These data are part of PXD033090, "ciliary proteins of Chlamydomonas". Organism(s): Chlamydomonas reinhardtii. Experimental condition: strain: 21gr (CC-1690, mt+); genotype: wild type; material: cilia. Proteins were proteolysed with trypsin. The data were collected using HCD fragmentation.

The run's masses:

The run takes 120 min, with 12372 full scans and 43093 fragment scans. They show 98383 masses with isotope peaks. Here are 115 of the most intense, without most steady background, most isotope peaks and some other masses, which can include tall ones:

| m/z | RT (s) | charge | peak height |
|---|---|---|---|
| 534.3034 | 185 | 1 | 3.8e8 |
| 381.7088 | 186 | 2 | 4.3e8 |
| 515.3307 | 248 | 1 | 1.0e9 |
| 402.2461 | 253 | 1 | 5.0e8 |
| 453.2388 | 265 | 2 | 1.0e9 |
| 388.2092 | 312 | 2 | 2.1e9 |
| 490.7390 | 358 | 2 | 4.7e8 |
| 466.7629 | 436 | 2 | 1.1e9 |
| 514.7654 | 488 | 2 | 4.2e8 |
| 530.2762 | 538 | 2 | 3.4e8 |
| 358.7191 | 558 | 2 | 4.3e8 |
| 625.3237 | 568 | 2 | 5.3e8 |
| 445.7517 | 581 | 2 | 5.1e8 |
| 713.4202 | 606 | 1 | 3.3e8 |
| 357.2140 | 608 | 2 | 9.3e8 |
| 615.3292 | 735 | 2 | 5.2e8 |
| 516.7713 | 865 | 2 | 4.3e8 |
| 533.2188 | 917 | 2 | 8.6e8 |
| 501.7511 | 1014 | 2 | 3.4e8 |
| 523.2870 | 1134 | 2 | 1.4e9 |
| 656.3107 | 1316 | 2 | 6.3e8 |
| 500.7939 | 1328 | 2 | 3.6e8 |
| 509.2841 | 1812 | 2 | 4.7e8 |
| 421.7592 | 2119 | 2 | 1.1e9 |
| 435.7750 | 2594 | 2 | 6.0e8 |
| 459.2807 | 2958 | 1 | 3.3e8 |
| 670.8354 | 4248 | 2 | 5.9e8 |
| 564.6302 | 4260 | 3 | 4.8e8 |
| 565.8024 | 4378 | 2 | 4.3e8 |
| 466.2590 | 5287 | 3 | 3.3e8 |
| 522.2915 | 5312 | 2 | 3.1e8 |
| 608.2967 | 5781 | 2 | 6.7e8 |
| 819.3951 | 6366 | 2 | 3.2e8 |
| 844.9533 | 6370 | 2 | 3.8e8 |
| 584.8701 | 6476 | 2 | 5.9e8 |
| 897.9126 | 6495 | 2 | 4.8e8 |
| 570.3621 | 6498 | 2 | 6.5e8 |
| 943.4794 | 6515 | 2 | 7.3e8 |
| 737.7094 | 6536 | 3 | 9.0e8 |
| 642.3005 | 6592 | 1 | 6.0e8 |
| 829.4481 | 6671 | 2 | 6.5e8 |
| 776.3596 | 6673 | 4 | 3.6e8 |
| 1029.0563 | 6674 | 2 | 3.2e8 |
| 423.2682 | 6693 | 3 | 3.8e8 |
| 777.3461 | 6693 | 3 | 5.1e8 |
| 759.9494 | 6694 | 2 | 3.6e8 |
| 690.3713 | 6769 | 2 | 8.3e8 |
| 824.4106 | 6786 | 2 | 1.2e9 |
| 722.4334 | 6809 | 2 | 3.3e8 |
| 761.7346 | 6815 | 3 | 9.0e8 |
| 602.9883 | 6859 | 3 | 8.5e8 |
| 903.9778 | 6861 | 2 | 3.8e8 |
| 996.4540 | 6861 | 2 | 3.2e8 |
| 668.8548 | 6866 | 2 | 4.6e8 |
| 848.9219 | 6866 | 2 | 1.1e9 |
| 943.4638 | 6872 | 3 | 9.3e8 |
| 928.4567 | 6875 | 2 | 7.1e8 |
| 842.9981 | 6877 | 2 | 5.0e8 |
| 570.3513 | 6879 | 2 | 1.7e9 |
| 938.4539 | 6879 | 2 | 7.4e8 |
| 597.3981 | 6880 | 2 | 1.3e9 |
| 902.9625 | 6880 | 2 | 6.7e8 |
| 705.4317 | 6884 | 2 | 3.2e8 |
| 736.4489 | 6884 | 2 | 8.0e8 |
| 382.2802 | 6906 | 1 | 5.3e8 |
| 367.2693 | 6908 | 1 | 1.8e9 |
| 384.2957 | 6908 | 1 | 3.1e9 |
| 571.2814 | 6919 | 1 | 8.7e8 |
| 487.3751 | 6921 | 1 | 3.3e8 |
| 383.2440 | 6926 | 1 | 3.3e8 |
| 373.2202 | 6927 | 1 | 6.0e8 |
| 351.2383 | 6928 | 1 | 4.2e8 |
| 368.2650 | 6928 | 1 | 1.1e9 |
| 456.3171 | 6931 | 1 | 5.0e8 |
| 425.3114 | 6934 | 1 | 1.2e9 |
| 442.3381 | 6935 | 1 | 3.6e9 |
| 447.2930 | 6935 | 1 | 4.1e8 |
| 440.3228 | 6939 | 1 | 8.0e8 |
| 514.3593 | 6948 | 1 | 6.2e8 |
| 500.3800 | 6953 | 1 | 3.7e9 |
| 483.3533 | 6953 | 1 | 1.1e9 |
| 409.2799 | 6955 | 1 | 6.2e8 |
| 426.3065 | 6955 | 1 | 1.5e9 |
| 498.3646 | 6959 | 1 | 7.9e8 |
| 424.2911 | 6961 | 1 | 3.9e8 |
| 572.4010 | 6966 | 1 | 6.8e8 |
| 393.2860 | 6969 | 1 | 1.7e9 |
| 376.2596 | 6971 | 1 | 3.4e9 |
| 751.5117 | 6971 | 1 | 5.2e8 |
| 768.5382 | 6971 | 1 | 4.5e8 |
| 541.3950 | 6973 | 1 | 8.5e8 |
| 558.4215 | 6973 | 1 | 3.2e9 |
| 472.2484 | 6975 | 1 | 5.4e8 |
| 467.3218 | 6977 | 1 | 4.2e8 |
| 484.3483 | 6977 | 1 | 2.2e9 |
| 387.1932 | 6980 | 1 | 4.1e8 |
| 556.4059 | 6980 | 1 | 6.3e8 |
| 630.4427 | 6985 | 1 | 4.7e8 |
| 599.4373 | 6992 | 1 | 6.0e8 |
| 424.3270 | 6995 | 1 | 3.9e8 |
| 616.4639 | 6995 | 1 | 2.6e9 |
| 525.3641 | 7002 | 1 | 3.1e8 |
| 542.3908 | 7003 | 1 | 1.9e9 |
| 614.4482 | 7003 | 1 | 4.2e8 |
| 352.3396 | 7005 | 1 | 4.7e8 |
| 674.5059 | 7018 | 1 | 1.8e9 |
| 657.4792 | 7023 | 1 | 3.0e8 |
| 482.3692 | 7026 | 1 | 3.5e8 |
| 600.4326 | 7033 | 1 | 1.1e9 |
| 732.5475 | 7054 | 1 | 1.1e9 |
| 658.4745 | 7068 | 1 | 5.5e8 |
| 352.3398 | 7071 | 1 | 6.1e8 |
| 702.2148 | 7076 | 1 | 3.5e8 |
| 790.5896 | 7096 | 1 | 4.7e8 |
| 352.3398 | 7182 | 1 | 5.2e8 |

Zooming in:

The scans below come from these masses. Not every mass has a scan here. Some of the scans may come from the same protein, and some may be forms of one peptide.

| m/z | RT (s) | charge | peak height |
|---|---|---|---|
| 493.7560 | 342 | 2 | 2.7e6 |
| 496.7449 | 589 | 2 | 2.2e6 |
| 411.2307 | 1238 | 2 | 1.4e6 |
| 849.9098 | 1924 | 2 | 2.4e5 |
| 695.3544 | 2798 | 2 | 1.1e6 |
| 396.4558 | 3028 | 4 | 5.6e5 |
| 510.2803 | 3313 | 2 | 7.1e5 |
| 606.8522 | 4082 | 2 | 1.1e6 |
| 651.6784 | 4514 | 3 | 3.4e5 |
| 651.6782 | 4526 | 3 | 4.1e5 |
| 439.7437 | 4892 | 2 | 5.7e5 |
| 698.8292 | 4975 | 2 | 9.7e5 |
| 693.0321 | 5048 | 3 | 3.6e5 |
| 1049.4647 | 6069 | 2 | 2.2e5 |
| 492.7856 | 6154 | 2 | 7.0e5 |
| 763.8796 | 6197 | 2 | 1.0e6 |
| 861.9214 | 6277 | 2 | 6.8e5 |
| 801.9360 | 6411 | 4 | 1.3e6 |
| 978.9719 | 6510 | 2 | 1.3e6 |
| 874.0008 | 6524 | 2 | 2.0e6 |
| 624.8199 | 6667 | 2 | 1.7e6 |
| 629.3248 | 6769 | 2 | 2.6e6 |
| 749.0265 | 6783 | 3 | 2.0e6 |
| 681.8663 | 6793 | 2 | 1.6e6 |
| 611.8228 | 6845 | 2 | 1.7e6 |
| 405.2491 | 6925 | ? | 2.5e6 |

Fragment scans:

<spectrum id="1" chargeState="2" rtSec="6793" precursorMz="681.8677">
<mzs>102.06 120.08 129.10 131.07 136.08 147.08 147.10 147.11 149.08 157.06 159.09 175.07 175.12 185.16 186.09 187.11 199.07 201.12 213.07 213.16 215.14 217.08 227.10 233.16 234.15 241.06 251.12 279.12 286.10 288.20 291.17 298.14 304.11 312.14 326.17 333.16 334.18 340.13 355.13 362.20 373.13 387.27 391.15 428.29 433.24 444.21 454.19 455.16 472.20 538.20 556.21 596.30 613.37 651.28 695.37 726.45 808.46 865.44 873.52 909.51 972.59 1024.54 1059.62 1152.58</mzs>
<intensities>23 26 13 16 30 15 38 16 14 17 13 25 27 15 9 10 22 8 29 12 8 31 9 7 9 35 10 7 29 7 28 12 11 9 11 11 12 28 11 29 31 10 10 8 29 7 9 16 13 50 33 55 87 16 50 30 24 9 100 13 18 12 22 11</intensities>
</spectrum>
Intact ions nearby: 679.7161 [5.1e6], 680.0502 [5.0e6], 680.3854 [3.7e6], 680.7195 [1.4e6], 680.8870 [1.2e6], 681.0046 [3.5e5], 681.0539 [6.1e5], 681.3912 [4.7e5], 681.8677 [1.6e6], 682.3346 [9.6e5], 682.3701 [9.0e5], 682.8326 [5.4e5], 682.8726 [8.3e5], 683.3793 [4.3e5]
Fragment assignments: 102.06: Imm-E; 120.08: Imm-F; 147.08: a2; 157.06: b2-H2O; 175.07: b2; 175.12: y1; 286.10: b3-H2O; 288.20: y2; 304.11: b3; 326.17: internal PEV; 334.18: internal SVF; 373.13: b4-H2O; 387.27: y3; 391.15: b4; 472.20: b5-H2O; 613.37: y5; 726.45: y6; 873.52: y7; 972.59: y8; 1059.62: y9
Call: SSESVFIPEVLR (0.99)
From: Uncharacterized protein (CHLRE_12g555950v5, A0A2K3D5V4)

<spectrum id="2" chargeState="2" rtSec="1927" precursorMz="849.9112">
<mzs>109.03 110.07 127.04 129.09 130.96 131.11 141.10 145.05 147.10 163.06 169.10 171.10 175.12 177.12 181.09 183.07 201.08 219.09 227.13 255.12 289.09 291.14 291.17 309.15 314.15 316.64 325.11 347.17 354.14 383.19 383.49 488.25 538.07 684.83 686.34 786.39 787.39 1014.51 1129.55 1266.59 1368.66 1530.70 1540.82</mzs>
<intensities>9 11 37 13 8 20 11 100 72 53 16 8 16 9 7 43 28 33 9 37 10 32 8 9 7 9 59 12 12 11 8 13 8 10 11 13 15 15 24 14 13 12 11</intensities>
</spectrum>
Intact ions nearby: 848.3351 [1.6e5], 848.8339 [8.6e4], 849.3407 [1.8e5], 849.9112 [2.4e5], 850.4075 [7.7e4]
Fragment assignments: 110.07: Imm-H; 141.10: a2; 169.10: b2; 175.12: y1; 314.15: b3-H2O; 488.25: y4; 686.34: y6; 787.39: y7; 1014.51: y9; 1129.55: y10; 1266.59: y11; 1530.70: y13
Call: APYTHDINTPTPSER (0.99)
From: Uncharacterized protein (CHLRE_12g555950v5, A0A2K3D5V4)

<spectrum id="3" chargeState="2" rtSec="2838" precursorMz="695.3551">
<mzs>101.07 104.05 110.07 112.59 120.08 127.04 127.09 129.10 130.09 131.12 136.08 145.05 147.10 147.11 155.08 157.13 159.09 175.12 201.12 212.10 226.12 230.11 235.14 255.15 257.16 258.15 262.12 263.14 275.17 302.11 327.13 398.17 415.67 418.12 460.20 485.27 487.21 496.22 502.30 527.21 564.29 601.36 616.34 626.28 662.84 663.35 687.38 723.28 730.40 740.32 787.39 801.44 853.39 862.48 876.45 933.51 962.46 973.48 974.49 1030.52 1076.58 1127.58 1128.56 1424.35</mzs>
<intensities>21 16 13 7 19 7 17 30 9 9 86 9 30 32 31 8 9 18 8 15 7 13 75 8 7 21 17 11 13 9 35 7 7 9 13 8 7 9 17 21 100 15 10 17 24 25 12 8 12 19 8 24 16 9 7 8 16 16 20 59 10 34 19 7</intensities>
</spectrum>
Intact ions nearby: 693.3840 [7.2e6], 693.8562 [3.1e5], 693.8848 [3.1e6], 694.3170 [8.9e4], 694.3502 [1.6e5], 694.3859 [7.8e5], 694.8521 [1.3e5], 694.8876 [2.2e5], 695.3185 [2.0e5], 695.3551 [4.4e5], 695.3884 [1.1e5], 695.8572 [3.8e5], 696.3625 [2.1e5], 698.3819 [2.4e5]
Fragment assignments: 101.07: Imm-Q; 127.09: internal PG-CO; 129.10: y1-H2O; 130.09: y1-NH3; 136.08: Imm-Y; 147.11: y1; 155.08: internal PG; 212.10: internal PGG; 235.14: a2; 257.16: y2-H2O; 258.15: y2-NH3; 263.14: b2; 275.17: y2; 327.13: internal PGGD; 398.17: internal PGGDA; 485.27: y4-NH3; 502.30: y4; 527.21: internal PGGDAE; 564.29: y11(2+); 601.36: y5; 730.40: y6; 801.44: y7; 973.48: y9; 1030.52: y10; 1127.58: y11
Call: VYPGGDAEVNLQK (0.99)
From: Uncharacterized protein (CHLRE_12g555950v5, A0A2K3D5V4)

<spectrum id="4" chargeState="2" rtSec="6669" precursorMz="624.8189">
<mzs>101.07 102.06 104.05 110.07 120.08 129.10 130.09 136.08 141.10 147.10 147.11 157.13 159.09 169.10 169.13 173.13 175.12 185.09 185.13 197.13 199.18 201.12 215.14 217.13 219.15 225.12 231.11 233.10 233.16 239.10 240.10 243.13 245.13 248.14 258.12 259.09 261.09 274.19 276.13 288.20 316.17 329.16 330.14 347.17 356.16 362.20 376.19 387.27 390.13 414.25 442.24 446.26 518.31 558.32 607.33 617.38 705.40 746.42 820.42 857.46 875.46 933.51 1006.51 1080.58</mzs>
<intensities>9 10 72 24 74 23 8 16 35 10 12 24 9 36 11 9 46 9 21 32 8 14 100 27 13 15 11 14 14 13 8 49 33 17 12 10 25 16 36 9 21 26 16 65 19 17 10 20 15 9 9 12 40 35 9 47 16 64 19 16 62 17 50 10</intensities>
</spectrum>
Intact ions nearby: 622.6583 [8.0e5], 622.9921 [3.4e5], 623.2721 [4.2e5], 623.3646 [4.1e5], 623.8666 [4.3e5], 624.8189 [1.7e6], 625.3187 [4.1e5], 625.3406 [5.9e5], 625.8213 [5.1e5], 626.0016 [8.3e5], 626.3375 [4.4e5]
Fragment assignments: 102.06: a1; 104.05: Imm-M; 175.12: y1; 215.14: a2; 225.12: b2-H2O; 231.11: internal VM; 233.10: internal ME-CO; 243.13: b2; 261.09: internal ME; 274.19: y2; 356.16: b3-H2O; 387.27: y3; 390.13: internal MEE; 518.31: y4; 617.38: y5; 746.42: y6; 857.46: y7-H2O; 875.46: y7; 1006.51: y8
Call: ELMEEVMLVR (0.99)
From: Uncharacterized protein (CHLRE_12g555950v5, A0A2K3D5V4)

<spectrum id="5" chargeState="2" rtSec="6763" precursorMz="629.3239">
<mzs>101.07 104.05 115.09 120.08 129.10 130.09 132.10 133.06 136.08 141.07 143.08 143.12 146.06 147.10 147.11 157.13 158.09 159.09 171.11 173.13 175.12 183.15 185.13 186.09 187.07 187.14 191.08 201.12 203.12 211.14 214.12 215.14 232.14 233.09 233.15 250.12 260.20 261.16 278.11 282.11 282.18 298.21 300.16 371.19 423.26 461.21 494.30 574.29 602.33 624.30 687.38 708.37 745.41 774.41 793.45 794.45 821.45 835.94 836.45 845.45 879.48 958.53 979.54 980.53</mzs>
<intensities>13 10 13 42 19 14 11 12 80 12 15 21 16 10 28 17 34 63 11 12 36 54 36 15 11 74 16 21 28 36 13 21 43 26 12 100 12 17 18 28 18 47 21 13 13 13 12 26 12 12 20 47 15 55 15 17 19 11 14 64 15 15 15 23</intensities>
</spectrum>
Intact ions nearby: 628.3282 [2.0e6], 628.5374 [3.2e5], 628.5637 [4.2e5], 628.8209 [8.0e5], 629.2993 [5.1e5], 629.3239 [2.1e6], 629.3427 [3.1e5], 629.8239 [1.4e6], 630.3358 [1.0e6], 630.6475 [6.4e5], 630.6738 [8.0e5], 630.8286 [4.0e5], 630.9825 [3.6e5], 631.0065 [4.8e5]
Fragment assignments: 158.09: y1-NH3; 175.12: y1; 232.14: y2; 282.11: b3-H2O; 282.18: internal PLA; 461.21: y4; 574.29: y5; 687.38: y6; 774.41: y7; 845.45: y8; 958.53: y9
Call: DSPLASLLNDGR (0.99)
From: Uncharacterized protein (CHLRE_12g555950v5, A0A2K3D5V4)

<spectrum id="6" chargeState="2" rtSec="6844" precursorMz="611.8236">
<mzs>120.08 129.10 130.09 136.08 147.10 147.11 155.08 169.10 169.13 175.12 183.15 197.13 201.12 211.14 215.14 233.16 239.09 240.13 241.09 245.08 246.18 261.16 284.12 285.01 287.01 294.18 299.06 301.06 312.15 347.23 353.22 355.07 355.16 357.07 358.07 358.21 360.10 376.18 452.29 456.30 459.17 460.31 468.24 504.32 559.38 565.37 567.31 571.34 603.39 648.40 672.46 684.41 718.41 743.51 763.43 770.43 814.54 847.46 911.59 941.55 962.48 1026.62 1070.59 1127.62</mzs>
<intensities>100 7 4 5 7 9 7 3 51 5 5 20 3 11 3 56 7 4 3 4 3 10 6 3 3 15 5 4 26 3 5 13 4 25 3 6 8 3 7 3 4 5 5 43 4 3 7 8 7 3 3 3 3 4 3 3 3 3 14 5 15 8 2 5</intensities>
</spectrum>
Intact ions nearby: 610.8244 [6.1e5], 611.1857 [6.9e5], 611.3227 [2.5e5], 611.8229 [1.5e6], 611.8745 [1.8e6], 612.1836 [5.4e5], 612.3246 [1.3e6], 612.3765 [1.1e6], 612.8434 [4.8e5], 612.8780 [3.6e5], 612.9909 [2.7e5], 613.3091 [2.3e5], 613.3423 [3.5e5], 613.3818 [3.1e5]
Fragment assignments: 120.08: Imm-F; 129.10: y1-H2O; 130.09: y1-NH3; 147.11: y1; 169.13: internal VP-CO; 183.15: internal PL-CO; 197.13: internal VP; 211.14: internal PL; 233.16: a2; 245.08: internal DE; 261.16: b2; 294.18: y2; 312.15: internal DVP; 358.21: internal PLF; 360.10: internal DED; 376.18: b3; 459.17: internal DEDV; 504.32: y4; 603.39: y5; 718.41: y6; 847.46: y7; 962.48: y8
Call: FLDEDVPLFK (0.99)
From: Uncharacterized protein (CHLRE_12g555950v5, A0A2K3D5V4)

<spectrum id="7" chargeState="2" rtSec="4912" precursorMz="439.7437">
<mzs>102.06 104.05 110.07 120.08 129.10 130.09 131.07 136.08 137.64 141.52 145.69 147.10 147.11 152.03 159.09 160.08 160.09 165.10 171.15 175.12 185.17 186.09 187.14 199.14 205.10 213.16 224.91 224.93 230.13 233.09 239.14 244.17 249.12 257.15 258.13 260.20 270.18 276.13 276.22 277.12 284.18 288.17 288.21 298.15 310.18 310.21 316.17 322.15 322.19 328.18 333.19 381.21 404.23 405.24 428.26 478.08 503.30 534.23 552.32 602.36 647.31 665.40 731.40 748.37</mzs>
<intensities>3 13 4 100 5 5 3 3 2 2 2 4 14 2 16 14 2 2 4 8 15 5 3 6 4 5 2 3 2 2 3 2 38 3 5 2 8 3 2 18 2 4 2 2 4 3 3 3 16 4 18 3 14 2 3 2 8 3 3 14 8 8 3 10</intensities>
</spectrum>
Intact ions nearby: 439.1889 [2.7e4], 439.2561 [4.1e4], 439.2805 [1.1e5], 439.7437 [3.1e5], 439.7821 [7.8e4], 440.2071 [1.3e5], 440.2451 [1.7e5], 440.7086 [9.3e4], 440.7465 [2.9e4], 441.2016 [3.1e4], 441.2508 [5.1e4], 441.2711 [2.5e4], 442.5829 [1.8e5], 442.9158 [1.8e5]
Fragment assignments: 102.06: Imm-E; 120.08: Imm-F; 129.10: y1-H2O; 130.09: y1-NH3; 147.11: y1; 159.09: Imm-W; 171.15: internal VV-CO; 199.14: internal VV; 230.13: internal AW-CO; 249.12: a2; 258.13: internal AW; 270.18: internal VVA; 277.12: b2; 310.18: internal EVV-H2O; 316.17: y2-NH3; 328.18: internal EVV; 333.19: y2; 404.23: y3; 503.30: y4; 602.36: y5
Call: FEVVAWK (0.99)
From: Uncharacterized protein (CHLRE_12g555950v5, A0A2K3D5V4)

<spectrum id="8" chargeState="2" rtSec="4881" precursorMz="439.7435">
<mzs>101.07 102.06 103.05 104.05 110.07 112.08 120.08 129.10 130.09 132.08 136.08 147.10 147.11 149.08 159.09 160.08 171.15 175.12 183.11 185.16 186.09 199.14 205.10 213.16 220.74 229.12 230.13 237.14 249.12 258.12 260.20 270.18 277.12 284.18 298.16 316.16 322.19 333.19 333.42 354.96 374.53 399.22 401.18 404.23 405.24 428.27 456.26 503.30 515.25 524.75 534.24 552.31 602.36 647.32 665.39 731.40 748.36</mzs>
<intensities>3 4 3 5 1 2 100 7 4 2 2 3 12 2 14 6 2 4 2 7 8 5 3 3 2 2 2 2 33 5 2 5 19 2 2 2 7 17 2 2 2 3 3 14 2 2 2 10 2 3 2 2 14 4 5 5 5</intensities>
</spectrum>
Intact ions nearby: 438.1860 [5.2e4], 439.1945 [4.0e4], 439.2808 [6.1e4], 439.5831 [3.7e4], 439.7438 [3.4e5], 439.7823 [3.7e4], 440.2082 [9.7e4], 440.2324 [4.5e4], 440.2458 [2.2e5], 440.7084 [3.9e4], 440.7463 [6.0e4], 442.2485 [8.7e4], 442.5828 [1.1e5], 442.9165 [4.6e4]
The same precursor as scan 7. Recurring here: scan 7's b2, y1, y2, y3, y4 and y5.
Fragment assignments: 102.06: Imm-E; 120.08: Imm-F; 129.10: y1-H2O; 130.09: y1-NH3; 147.11: y1; 159.09: Imm-W; 171.15: internal VV-CO; 199.14: internal VV; 229.12: internal EV; 230.13: internal AW-CO; 249.12: a2; 258.12: internal AW; 270.18: internal VVA; 277.12: b2; 316.16: y2-NH3; 333.19: y2; 399.22: internal EVVA; 404.23: y3; 456.26: internal VVAW; 503.30: y4; 602.36: y5; 731.40: y6
Call: FEVVAWK (0.99)
From: Uncharacterized protein (CHLRE_12g555950v5, A0A2K3D5V4)

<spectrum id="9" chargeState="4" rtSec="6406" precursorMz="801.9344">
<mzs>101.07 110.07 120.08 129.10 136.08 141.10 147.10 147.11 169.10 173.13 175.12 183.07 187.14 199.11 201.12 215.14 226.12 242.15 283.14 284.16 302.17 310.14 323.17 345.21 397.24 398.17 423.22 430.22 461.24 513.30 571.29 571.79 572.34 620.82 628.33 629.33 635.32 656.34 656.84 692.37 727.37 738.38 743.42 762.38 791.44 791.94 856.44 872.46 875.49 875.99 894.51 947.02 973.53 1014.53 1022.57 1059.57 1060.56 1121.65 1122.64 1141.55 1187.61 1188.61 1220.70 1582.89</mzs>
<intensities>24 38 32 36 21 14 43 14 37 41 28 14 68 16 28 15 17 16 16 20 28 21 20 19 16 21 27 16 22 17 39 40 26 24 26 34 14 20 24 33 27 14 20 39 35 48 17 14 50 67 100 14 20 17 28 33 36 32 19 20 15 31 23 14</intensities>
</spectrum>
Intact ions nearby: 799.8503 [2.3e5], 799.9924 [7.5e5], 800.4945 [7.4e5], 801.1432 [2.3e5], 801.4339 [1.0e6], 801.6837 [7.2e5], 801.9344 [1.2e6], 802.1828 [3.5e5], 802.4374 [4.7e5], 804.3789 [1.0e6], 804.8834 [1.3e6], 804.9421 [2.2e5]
Fragment assignments: 101.07: Imm-Q; 110.07: Imm-H; 129.10: y1-H2O; 136.08: Imm-Y; 147.11: y1; 201.12: y2-NH3; 226.12: internal PGA; 242.15: internal VAA; 283.14: internal PQG; 302.17: y3-NH3; 310.14: internal PPD; 323.17: internal PPQ; 423.22: internal PPDL; 430.22: b8(2+); 461.24: internal PTYV; 513.30: y5; 571.29: b11(2+); 571.79: b11(2+) 13C; 620.82: b12(2+); 629.33: internal PAPTYV; 656.34: b13(2+); 656.84: b13(2+) 13C; 727.37: b15(2+); 762.38: b7; 791.44: y15(2+); 791.94: y15(2+) 13C; 875.49: y17(2+); 875.99: y17(2+) 13C; 894.51: y9; 973.53: y20-NH3(2+); 1022.57: y10; 1121.65: y11; 1141.55: b11; 1220.70: y12
Call: TTHPPDLPPQGVAAAPAPTYVVQPGARPPTAK at M+2 (0.90)
From: Uncharacterized protein (CHLRE_12g555950v5, A0A2K3D5V4)

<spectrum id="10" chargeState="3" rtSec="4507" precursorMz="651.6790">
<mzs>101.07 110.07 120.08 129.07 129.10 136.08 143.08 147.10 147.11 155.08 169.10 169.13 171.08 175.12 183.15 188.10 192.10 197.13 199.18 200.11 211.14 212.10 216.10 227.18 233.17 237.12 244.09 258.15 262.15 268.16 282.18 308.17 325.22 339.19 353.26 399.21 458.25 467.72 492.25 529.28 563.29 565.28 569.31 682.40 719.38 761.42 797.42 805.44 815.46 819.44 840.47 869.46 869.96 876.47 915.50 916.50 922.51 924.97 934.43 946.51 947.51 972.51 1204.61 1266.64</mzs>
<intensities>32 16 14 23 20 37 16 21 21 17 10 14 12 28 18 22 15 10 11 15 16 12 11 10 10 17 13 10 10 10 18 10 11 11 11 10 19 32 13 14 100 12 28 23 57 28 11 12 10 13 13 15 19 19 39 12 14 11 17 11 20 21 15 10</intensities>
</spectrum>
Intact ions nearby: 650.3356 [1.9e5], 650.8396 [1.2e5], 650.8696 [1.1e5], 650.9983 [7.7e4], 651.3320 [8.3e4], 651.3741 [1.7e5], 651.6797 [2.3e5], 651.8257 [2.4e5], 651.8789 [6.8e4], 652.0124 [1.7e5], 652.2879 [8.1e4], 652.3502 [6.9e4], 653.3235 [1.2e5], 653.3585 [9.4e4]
Fragment assignments: 110.07: Imm-H; 175.12: y1; 188.10: a2; 200.11: y3(2+); 216.10: b2; 262.15: y2; 399.21: y3; 569.31: y5; 682.40: y6; 761.42: y14(2+); 797.42: y7; 869.46: y16(2+); 869.96: y16(2+) 13C
Call: NTTDVRPTSALDLGLHSR (0.90)
From: Uncharacterized protein (CHLRE_12g555950v5, A0A2K3D5V4)
Further peaks fit a co-eluting peptide: GADSGPVGVPGFSR, 2+, precursor 651.83. Ions: 129.07: b2; 244.09: b3; 563.29: y5; 719.38: y7; 915.50: y9

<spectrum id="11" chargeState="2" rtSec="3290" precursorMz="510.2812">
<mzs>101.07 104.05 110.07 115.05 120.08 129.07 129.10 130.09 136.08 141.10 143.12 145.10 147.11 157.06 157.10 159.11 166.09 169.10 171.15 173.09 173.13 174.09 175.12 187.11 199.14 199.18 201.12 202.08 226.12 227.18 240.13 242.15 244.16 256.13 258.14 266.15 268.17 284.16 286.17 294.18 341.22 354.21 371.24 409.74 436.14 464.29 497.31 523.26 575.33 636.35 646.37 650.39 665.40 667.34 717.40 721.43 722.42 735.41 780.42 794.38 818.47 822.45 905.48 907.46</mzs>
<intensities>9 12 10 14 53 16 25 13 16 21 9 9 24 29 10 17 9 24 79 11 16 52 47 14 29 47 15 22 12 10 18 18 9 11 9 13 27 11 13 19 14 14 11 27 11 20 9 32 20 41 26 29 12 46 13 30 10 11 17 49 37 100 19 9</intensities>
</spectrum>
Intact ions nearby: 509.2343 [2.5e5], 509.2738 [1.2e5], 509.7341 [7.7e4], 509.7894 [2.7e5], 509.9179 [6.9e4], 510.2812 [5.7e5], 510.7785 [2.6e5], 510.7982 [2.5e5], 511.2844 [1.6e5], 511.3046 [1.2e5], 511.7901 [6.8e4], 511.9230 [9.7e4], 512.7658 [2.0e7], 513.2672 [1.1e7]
Fragment assignments: 120.08: Imm-F; 129.10: y1-H2O; 130.09: y1-NH3; 147.11: y1; 174.09: a2; 202.08: b2; 240.13: internal ASV-H2O; 256.13: internal SPA; 258.14: internal ASV; 294.18: y2; 409.74: y8(2+); 464.29: y4; 650.39: y6; 721.43: y7; 818.47: y8
Call: NSPASVGLFK (0.99)
From: Uncharacterized protein (CHLRE_12g555950v5, A0A2K3D5V4)

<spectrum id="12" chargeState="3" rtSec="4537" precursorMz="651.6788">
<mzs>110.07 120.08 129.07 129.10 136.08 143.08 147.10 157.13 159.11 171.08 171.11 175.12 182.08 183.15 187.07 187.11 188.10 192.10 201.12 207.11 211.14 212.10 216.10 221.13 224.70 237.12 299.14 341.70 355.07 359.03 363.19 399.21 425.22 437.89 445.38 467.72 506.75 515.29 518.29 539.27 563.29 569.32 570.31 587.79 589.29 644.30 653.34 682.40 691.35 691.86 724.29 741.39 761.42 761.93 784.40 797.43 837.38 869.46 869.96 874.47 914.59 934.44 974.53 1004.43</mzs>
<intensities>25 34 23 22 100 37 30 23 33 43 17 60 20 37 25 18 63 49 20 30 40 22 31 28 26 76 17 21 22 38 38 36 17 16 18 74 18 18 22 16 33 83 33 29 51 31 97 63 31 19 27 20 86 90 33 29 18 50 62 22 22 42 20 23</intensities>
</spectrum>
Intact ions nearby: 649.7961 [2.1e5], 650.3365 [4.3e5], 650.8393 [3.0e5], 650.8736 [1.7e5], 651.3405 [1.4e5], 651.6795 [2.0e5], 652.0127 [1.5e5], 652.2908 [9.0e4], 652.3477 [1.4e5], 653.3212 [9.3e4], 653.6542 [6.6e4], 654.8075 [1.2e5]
Same precursor as scan 10. Shared peaks include scan 10's b2, y1, y3, y5, y6, y7, y14(2+) and y16(2+).
Fragment assignments: 110.07: Imm-H; 175.12: y1; 188.10: a2; 216.10: b2; 299.14: b3-H2O; 341.70: y6(2+); 399.21: y3; 569.32: y5; 682.40: y6; 761.42: y14(2+); 761.93: y14(2+) 13C; 784.40: b7; 797.43: y7; 869.46: y16(2+); 869.96: y16(2+) 13C
Call: NTTDVRPTSALDLGLHSR (0.90)
From: Uncharacterized protein (CHLRE_12g555950v5, A0A2K3D5V4)

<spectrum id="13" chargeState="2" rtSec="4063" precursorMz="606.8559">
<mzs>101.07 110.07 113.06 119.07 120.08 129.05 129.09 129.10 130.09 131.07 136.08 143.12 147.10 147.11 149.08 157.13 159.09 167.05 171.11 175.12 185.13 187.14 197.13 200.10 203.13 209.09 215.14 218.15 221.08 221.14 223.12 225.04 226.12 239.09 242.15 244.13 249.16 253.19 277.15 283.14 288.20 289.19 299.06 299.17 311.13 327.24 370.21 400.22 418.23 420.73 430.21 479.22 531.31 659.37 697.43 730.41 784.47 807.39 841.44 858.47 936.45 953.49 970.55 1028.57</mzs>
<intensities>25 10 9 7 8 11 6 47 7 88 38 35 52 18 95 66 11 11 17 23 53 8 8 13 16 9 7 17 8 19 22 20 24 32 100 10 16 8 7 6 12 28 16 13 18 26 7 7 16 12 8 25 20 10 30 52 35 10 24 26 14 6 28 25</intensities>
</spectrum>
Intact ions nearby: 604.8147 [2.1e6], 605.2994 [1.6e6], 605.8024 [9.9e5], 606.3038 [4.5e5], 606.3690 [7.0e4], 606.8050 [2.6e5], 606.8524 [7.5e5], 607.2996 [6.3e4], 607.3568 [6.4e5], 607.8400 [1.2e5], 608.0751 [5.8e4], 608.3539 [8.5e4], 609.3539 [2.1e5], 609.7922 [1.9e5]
Fragment assignments: 101.07: Imm-Q; 129.10: y1-H2O; 130.09: y1-NH3; 147.11: y1; 157.13: a2; 185.13: b2; 218.15: y2; 242.15: b3; 289.19: y3; 299.17: internal GLQ; 370.21: internal AGLQ; 400.22: y4-H2O; 418.23: y4; 420.73: y8-H2O(2+); 531.31: y5; 659.37: y6; 730.41: y7; 841.44: y8-NH3; 858.47: y8; 1028.57: y10
Call: LAGLQAQLEAAK (0.90)
From: Uncharacterized protein (CHLRE_12g555950v5, A0A2K3D5V4)

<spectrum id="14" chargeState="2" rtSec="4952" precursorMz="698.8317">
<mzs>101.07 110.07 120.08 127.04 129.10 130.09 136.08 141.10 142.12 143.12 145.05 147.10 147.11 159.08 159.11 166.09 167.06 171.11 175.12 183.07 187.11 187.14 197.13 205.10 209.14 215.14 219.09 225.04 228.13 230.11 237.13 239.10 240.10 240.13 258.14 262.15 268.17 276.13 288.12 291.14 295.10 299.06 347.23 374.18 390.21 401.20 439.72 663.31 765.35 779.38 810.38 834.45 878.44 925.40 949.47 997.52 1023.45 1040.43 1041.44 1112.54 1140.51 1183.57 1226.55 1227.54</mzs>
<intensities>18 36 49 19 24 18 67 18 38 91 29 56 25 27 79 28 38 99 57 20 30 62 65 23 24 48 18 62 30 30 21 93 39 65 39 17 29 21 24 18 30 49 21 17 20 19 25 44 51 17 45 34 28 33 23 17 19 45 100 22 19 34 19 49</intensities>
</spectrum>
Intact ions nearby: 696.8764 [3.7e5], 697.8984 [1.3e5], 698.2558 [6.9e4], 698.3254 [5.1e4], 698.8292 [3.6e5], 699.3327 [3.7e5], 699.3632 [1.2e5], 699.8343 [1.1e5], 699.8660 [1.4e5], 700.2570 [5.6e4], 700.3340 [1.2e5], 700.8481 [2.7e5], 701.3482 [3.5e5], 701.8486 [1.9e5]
Fragment assignments: 101.07: Imm-Q; 120.08: Imm-F; 143.12: a2; 171.11: b2; 175.12: y1; 240.13: b3-H2O; 258.14: b3; 262.15: y2; 390.21: y3; 663.31: y5; 810.38: y6; 925.40: y7; 1040.43: y8; 1226.55: y10
Call: VASVDDFSWQSR (0.99)
From: Uncharacterized protein (CHLRE_12g555950v5, A0A2K3D5V4)

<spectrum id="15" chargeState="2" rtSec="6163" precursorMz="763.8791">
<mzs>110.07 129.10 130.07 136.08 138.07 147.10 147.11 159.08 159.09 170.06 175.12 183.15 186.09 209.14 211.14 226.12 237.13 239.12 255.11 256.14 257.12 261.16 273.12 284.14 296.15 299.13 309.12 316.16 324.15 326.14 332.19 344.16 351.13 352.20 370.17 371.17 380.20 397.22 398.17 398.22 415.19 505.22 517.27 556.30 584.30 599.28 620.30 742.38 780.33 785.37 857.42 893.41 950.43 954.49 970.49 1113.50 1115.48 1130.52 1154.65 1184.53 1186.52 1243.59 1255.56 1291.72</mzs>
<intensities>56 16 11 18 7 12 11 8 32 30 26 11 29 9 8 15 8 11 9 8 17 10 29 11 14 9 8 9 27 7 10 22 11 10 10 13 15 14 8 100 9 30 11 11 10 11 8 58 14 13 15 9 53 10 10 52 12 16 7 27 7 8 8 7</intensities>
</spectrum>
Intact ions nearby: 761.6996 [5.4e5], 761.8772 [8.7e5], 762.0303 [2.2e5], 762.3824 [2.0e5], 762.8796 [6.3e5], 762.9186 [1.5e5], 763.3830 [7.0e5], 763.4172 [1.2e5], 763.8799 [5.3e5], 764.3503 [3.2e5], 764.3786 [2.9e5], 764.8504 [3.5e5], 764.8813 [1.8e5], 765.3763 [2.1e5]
Fragment assignments: 129.10: y1-H2O; 147.11: y1; 159.09: Imm-W; 256.14: a2; 257.12: internal GQA; 261.16: y2; 284.14: b2; 332.19: y3; 371.17: internal PLC[+57.0215]; 397.22: b3; 398.17: internal DPQG; 517.27: y5; 599.28: internal PLC[+57.0215]ID; 742.38: y7; 785.37: b6; 857.42: y8; 970.49: y9; 1113.50: y10-NH3; 1130.52: y10; 1243.59: y11
Call: WPLC[+57.0215]IDPQGQANK (0.99)
From: Uncharacterized protein (CHLRE_12g555950v5, A0A2K3D5V4)
Further peaks fit a co-eluting peptide: ASNAAYGLC[+57.0215]C[+57.0215]WVR, 2+, precursor 764.35. Ions: 159.08: b2; 175.12: y1; 273.12: b3; 344.16: b4; 415.19: b5; 620.30: y4; 780.33: y5; 893.41: y6; 950.43: y7; 1184.53: y9

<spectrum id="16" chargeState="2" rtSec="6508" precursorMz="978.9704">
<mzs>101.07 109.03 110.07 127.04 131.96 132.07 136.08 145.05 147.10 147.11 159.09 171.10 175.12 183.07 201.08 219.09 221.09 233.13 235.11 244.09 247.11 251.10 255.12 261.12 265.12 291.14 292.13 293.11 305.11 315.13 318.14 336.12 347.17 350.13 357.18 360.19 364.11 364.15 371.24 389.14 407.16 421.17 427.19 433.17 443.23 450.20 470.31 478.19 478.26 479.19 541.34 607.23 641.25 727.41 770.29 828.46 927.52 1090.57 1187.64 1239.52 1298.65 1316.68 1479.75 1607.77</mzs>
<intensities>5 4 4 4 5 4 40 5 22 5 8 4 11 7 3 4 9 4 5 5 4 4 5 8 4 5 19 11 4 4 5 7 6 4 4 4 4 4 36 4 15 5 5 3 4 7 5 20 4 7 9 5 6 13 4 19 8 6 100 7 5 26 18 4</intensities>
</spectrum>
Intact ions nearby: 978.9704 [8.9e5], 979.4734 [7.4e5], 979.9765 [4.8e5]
Fragment assignments: 136.08: Imm-Y; 175.12: y1; 221.09: internal YG; 233.13: internal PY-CO; 235.11: internal AY; 261.12: internal PY; 265.12: internal YE-CO; 292.13: internal YGA; 293.11: internal YE; 336.12: internal DYG; 350.13: b3; 357.18: internal GEAV; 360.19: internal PYV; 364.15: internal AYE; 371.24: y3; 389.14: b4-H2O; 407.16: b4; 421.17: internal GAYE; 450.20: a5; 470.31: y4; 478.19: b5; 541.34: y5; 641.25: b6; 727.41: y7; 770.29: b7; 828.46: y8; 927.52: y9; 1187.64: y11; 1316.68: y12; 1479.75: y13
Call: ADYGAYEPYVTGEAVPVR (0.99)
From: Uncharacterized protein (CHLRE_12g555950v5, A0A2K3D5V4)

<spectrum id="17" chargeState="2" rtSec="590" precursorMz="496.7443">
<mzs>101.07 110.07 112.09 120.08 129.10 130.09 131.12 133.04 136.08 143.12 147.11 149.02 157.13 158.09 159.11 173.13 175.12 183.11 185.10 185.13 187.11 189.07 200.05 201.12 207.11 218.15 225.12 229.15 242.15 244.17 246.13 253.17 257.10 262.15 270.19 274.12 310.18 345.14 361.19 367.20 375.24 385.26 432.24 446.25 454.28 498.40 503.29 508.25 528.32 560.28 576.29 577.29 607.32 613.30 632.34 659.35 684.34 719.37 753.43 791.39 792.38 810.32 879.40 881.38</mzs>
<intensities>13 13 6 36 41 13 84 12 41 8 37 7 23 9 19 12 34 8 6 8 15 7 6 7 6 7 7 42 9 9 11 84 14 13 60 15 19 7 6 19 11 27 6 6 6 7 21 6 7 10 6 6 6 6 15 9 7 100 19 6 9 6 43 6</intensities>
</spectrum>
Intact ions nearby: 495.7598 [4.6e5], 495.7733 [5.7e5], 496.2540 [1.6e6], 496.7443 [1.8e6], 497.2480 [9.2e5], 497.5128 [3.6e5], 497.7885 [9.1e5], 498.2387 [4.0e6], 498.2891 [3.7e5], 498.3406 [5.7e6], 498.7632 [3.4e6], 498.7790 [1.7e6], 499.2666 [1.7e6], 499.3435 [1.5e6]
Fragment assignments: 101.07: Imm-Q; 112.09: Imm-R-NH3; 133.04: Imm-C(cam); 158.09: y1-NH3; 175.12: y1; 246.13: a2; 262.15: y2; 274.12: b2; 345.14: internal SEQ; 375.24: y3; 503.29: y4; 632.34: y5; 719.37: y6; 879.40: y7
Call: LC[+57.0215]SEQLSR (0.99)
From: Uncharacterized protein (CHLRE_12g555950v5, A0A2K3D5V4)

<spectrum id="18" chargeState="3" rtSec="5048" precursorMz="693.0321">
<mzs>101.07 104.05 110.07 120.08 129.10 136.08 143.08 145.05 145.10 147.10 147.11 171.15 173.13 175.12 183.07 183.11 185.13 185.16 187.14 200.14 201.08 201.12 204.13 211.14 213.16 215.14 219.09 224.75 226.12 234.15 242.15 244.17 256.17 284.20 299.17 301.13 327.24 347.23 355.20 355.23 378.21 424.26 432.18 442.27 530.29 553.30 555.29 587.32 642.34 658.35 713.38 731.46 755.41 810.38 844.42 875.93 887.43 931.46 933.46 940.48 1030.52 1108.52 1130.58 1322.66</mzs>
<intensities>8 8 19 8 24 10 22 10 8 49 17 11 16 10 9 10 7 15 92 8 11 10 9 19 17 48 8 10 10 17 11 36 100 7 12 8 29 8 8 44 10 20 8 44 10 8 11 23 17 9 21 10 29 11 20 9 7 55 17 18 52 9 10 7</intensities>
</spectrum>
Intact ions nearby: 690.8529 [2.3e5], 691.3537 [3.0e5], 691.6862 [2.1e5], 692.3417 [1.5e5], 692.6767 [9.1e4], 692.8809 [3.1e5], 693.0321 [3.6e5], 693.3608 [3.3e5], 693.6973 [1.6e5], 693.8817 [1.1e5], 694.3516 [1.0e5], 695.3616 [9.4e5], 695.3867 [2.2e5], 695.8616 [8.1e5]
Fragment assignments: 104.05: Imm-M; 110.07: Imm-H; 129.10: y1-H2O; 136.08: Imm-Y; 147.11: y1; 187.14: a2; 204.13: y2; 215.14: b2; 226.12: internal GAP; 242.15: internal LGA; 299.17: internal LGGA; 378.21: y9(2+); 530.29: y6; 587.32: y7; 658.35: y8; 755.41: y9; 940.48: y12; 1322.66: b13
Call: TLLGAHYMHLGGAPAGPAGTGK (0.90)
From: Uncharacterized protein (CHLRE_12g555950v5, A0A2K3D5V4)
Further peaks fit a co-eluting peptide: AALVVSMAAEPTPK, 2+, precursor 692.88. Ions: 143.08: b2; 244.17: y2; 256.17: b3; 355.23: b4; 442.27: y4; 642.34: y6; 713.38: y7; 931.46: y9; 1030.52: y10

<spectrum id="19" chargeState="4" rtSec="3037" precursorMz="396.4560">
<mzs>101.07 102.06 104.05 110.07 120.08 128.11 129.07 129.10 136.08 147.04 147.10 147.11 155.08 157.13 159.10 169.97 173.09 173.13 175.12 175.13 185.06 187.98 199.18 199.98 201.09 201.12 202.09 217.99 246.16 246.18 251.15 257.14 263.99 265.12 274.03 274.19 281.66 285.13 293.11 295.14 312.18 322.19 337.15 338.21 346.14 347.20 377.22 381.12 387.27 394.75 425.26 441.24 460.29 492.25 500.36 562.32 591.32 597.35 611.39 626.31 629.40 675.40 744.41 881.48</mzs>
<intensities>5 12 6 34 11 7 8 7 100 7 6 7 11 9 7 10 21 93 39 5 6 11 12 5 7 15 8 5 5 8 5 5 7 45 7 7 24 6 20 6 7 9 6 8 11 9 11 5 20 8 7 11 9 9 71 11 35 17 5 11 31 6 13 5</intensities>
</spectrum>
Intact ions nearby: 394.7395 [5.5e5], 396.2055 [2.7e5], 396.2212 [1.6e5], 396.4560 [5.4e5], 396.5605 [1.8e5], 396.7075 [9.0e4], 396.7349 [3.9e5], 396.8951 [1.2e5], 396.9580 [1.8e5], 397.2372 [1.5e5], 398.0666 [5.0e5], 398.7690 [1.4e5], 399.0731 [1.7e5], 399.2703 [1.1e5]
Fragment assignments: 101.07: Imm-Q; 102.06: Imm-E; 110.07: Imm-H; 120.08: Imm-F; 157.13: a2; 175.12: y1; 246.16: y2; 347.20: y3; 441.24: y7(2+); 460.29: y4; 597.35: y5; 626.31: y10-NH3(2+); 744.41: y6; 881.48: y7
Call: LAEQC[+57.0215]VHFHLTAR at M+1 (0.99)
From: Uncharacterized protein (CHLRE_12g555950v5, A0A2K3D5V4)

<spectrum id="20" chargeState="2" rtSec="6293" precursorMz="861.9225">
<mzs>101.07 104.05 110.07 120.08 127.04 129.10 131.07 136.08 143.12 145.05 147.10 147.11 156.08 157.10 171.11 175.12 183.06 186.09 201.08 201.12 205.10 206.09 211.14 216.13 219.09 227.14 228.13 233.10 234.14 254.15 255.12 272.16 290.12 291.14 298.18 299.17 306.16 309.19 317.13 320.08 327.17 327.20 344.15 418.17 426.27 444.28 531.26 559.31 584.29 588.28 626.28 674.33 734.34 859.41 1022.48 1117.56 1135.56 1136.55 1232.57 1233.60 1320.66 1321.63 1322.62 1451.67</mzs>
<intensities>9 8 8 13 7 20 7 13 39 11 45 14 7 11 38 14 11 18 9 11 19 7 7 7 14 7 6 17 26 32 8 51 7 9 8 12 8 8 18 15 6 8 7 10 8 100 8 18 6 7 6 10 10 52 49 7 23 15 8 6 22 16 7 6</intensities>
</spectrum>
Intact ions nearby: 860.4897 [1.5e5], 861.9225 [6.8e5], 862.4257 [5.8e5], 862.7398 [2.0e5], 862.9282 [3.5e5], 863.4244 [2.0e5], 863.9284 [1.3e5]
Fragment assignments: 101.07: Imm-Q; 104.05: Imm-M; 129.10: y1-H2O; 136.08: Imm-Y; 143.12: a2; 147.11: y1; 171.11: b2; 186.09: internal GQ; 201.12: internal VT; 205.10: internal TM-CO; 211.14: internal PL; 216.13: y2-H2O; 233.10: internal TM; 234.14: y2; 254.15: b3-H2O; 272.16: b3; 290.12: internal TMG; 298.18: internal PLS; 299.17: internal GQL; 317.13: internal MGQ; 418.17: internal TMGQ; 426.27: y4-H2O; 444.28: y4; 559.31: y5; 588.28: b6; 674.33: y6; 859.41: y8; 1022.48: y9; 1117.56: y10-H2O; 1135.56: y10; 1451.67: y13
Call: AVTMGQLYGQDDPLSK (0.99)
From: Uncharacterized protein (CHLRE_12g555950v5, A0A2K3D5V4)

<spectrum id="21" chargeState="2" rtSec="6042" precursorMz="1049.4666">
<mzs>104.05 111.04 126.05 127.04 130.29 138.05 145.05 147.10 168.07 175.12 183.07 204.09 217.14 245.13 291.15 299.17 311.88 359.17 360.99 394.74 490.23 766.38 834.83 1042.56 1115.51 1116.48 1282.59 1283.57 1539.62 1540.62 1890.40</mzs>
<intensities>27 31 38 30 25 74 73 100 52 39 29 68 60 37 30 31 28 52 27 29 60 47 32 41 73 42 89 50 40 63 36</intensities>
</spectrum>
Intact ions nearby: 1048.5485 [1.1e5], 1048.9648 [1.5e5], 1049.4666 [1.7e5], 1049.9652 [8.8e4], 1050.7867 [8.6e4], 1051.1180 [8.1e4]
Fragment assignments: 104.05: Imm-M; 175.12: y1; 217.14: a2; 245.13: b2; 299.17: internal LNA; 359.17: b3; 490.23: y5; 766.38: y7; 1115.51: y10
Call: MLNAQC[+57.0215]TYGYEYLGNSGR at M+1 (0.90)
From: Uncharacterized protein (CHLRE_12g555950v5, A0A2K3D5V4)

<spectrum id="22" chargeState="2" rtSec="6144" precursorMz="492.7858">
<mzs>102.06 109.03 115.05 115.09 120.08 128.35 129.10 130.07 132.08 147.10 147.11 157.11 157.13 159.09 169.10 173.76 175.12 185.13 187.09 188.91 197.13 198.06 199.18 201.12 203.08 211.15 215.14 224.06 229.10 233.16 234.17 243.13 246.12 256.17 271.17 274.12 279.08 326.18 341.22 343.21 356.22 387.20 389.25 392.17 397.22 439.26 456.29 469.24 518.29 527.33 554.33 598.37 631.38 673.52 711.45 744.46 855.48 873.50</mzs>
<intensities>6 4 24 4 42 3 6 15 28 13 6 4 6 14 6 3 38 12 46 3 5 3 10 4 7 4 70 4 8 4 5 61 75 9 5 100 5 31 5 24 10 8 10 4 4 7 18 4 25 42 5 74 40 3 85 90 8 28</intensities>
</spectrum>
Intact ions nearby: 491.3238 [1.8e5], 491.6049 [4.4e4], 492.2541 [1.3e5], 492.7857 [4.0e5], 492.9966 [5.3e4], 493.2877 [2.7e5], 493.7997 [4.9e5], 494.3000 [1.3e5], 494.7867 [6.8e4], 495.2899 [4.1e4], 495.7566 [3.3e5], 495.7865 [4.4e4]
Fragment assignments: 157.11: y1-H2O; 157.13: internal LA-CO; 159.09: Imm-W; 169.10: internal PA; 175.12: y1; 185.13: internal LA; 211.15: internal LP; 246.12: a2; 256.17: internal LAA; 274.12: b2; 326.18: y3-NH3; 343.21: y3; 387.20: b3; 439.26: y4-NH3; 456.29: y4; 527.33: y5; 598.37: y6; 711.45: y7
Call: SWLAALPAR (0.99)
From: Uncharacterized protein (CHLRE_12g555950v5, A0A2K3D5V4)

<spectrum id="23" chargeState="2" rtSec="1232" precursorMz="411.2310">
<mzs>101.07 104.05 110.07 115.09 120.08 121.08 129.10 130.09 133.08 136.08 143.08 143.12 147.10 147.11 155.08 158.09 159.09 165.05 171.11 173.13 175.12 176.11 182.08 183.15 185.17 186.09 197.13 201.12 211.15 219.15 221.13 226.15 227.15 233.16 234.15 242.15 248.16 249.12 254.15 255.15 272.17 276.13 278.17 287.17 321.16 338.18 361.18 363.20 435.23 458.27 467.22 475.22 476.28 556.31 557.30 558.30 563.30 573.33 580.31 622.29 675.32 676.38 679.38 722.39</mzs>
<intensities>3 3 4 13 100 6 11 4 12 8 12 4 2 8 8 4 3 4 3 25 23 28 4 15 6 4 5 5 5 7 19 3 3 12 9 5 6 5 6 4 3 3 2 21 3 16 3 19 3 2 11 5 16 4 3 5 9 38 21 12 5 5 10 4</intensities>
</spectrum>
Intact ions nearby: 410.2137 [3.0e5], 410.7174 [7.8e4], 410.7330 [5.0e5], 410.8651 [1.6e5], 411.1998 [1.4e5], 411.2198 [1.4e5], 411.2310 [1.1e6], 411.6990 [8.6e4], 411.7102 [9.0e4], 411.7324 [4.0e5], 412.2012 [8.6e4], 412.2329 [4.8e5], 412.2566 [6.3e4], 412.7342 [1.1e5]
Fragment assignments: 115.09: a2; 136.08: Imm-Y; 143.08: b2; 158.09: y1-NH3; 175.12: y1; 242.15: b3; 321.16: y2-NH3; 338.18: y2; 467.22: y3; 580.31: y4; 679.38: y5
Call: AAVLEYR (0.99)
From: Uncharacterized protein (CHLRE_12g555950v5, A0A2K3D5V4)

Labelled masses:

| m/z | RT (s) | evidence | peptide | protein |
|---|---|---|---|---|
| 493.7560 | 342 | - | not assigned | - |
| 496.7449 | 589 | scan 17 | LC[+57.0215]SEQLSR | Uncharacterized protein (A0A2K3D5V4) |
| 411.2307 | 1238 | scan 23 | AAVLEYR | Uncharacterized protein (A0A2K3D5V4) |
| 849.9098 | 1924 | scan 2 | APYTHDINTPTPSER | Uncharacterized protein (A0A2K3D5V4) |
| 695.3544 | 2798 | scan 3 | VYPGGDAEVNLQK | Uncharacterized protein (A0A2K3D5V4) |
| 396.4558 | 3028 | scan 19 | LAEQC[+57.0215]VHFHLTAR at M+1 | Uncharacterized protein (A0A2K3D5V4) |
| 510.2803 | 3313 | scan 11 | NSPASVGLFK | Uncharacterized protein (A0A2K3D5V4) |
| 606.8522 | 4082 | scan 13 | LAGLQAQLEAAK | Uncharacterized protein (A0A2K3D5V4) |
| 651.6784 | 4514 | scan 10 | NTTDVRPTSALDLGLHSR | Uncharacterized protein (A0A2K3D5V4) |
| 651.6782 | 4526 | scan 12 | NTTDVRPTSALDLGLHSR | Uncharacterized protein (A0A2K3D5V4) |
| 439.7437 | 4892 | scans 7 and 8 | FEVVAWK | Uncharacterized protein (A0A2K3D5V4) |
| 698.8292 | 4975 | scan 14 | VASVDDFSWQSR | Uncharacterized protein (A0A2K3D5V4) |
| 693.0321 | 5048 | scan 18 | TLLGAHYMHLGGAPAGPAGTGK | Uncharacterized protein (A0A2K3D5V4) |
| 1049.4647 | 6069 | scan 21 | MLNAQC[+57.0215]TYGYEYLGNSGR at M+1 | Uncharacterized protein (A0A2K3D5V4) |
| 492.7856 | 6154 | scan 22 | SWLAALPAR | Uncharacterized protein (A0A2K3D5V4) |
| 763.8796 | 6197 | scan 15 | WPLC[+57.0215]IDPQGQANK | Uncharacterized protein (A0A2K3D5V4) |
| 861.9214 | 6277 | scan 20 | AVTMGQLYGQDDPLSK | Uncharacterized protein (A0A2K3D5V4) |
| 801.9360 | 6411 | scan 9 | TTHPPDLPPQGVAAAPAPTYVVQPGARPPTAK at M+2 | Uncharacterized protein (A0A2K3D5V4) |
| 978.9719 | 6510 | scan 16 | ADYGAYEPYVTGEAVPVR | Uncharacterized protein (A0A2K3D5V4) |
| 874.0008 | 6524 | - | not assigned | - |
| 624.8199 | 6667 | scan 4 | ELMEEVMLVR | Uncharacterized protein (A0A2K3D5V4) |
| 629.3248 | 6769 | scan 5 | DSPLASLLNDGR | Uncharacterized protein (A0A2K3D5V4) |
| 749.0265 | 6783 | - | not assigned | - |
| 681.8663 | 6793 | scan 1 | SSESVFIPEVLR | Uncharacterized protein (A0A2K3D5V4) |
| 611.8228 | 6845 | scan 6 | FLDEDVPLFK | Uncharacterized protein (A0A2K3D5V4) |
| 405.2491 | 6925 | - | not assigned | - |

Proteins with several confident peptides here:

- Scans 1, 2, 3, 4, 5, 6, 7, 8, 9, 10, 11, 12, 13, 14, 15, 16, 17, 18, 19, 20, 21, 22 and 23: 21 peptides of Uncharacterized protein (CHLRE_12g555950v5, A0A2K3D5V4). These scans cover residues 27-36, 47-90, 148-165, 417-431, 667-673, 819-830, 1481-1493, 1535-1541, 1838-1847, 1880-1891, 1905-1922, 1935-1956, 2109-2116, 2168-2177, 2276-2291, 2392-2400, 2519-2536, 3160-3172, 3472-3483 and 3614-3626 of its 4757 residues.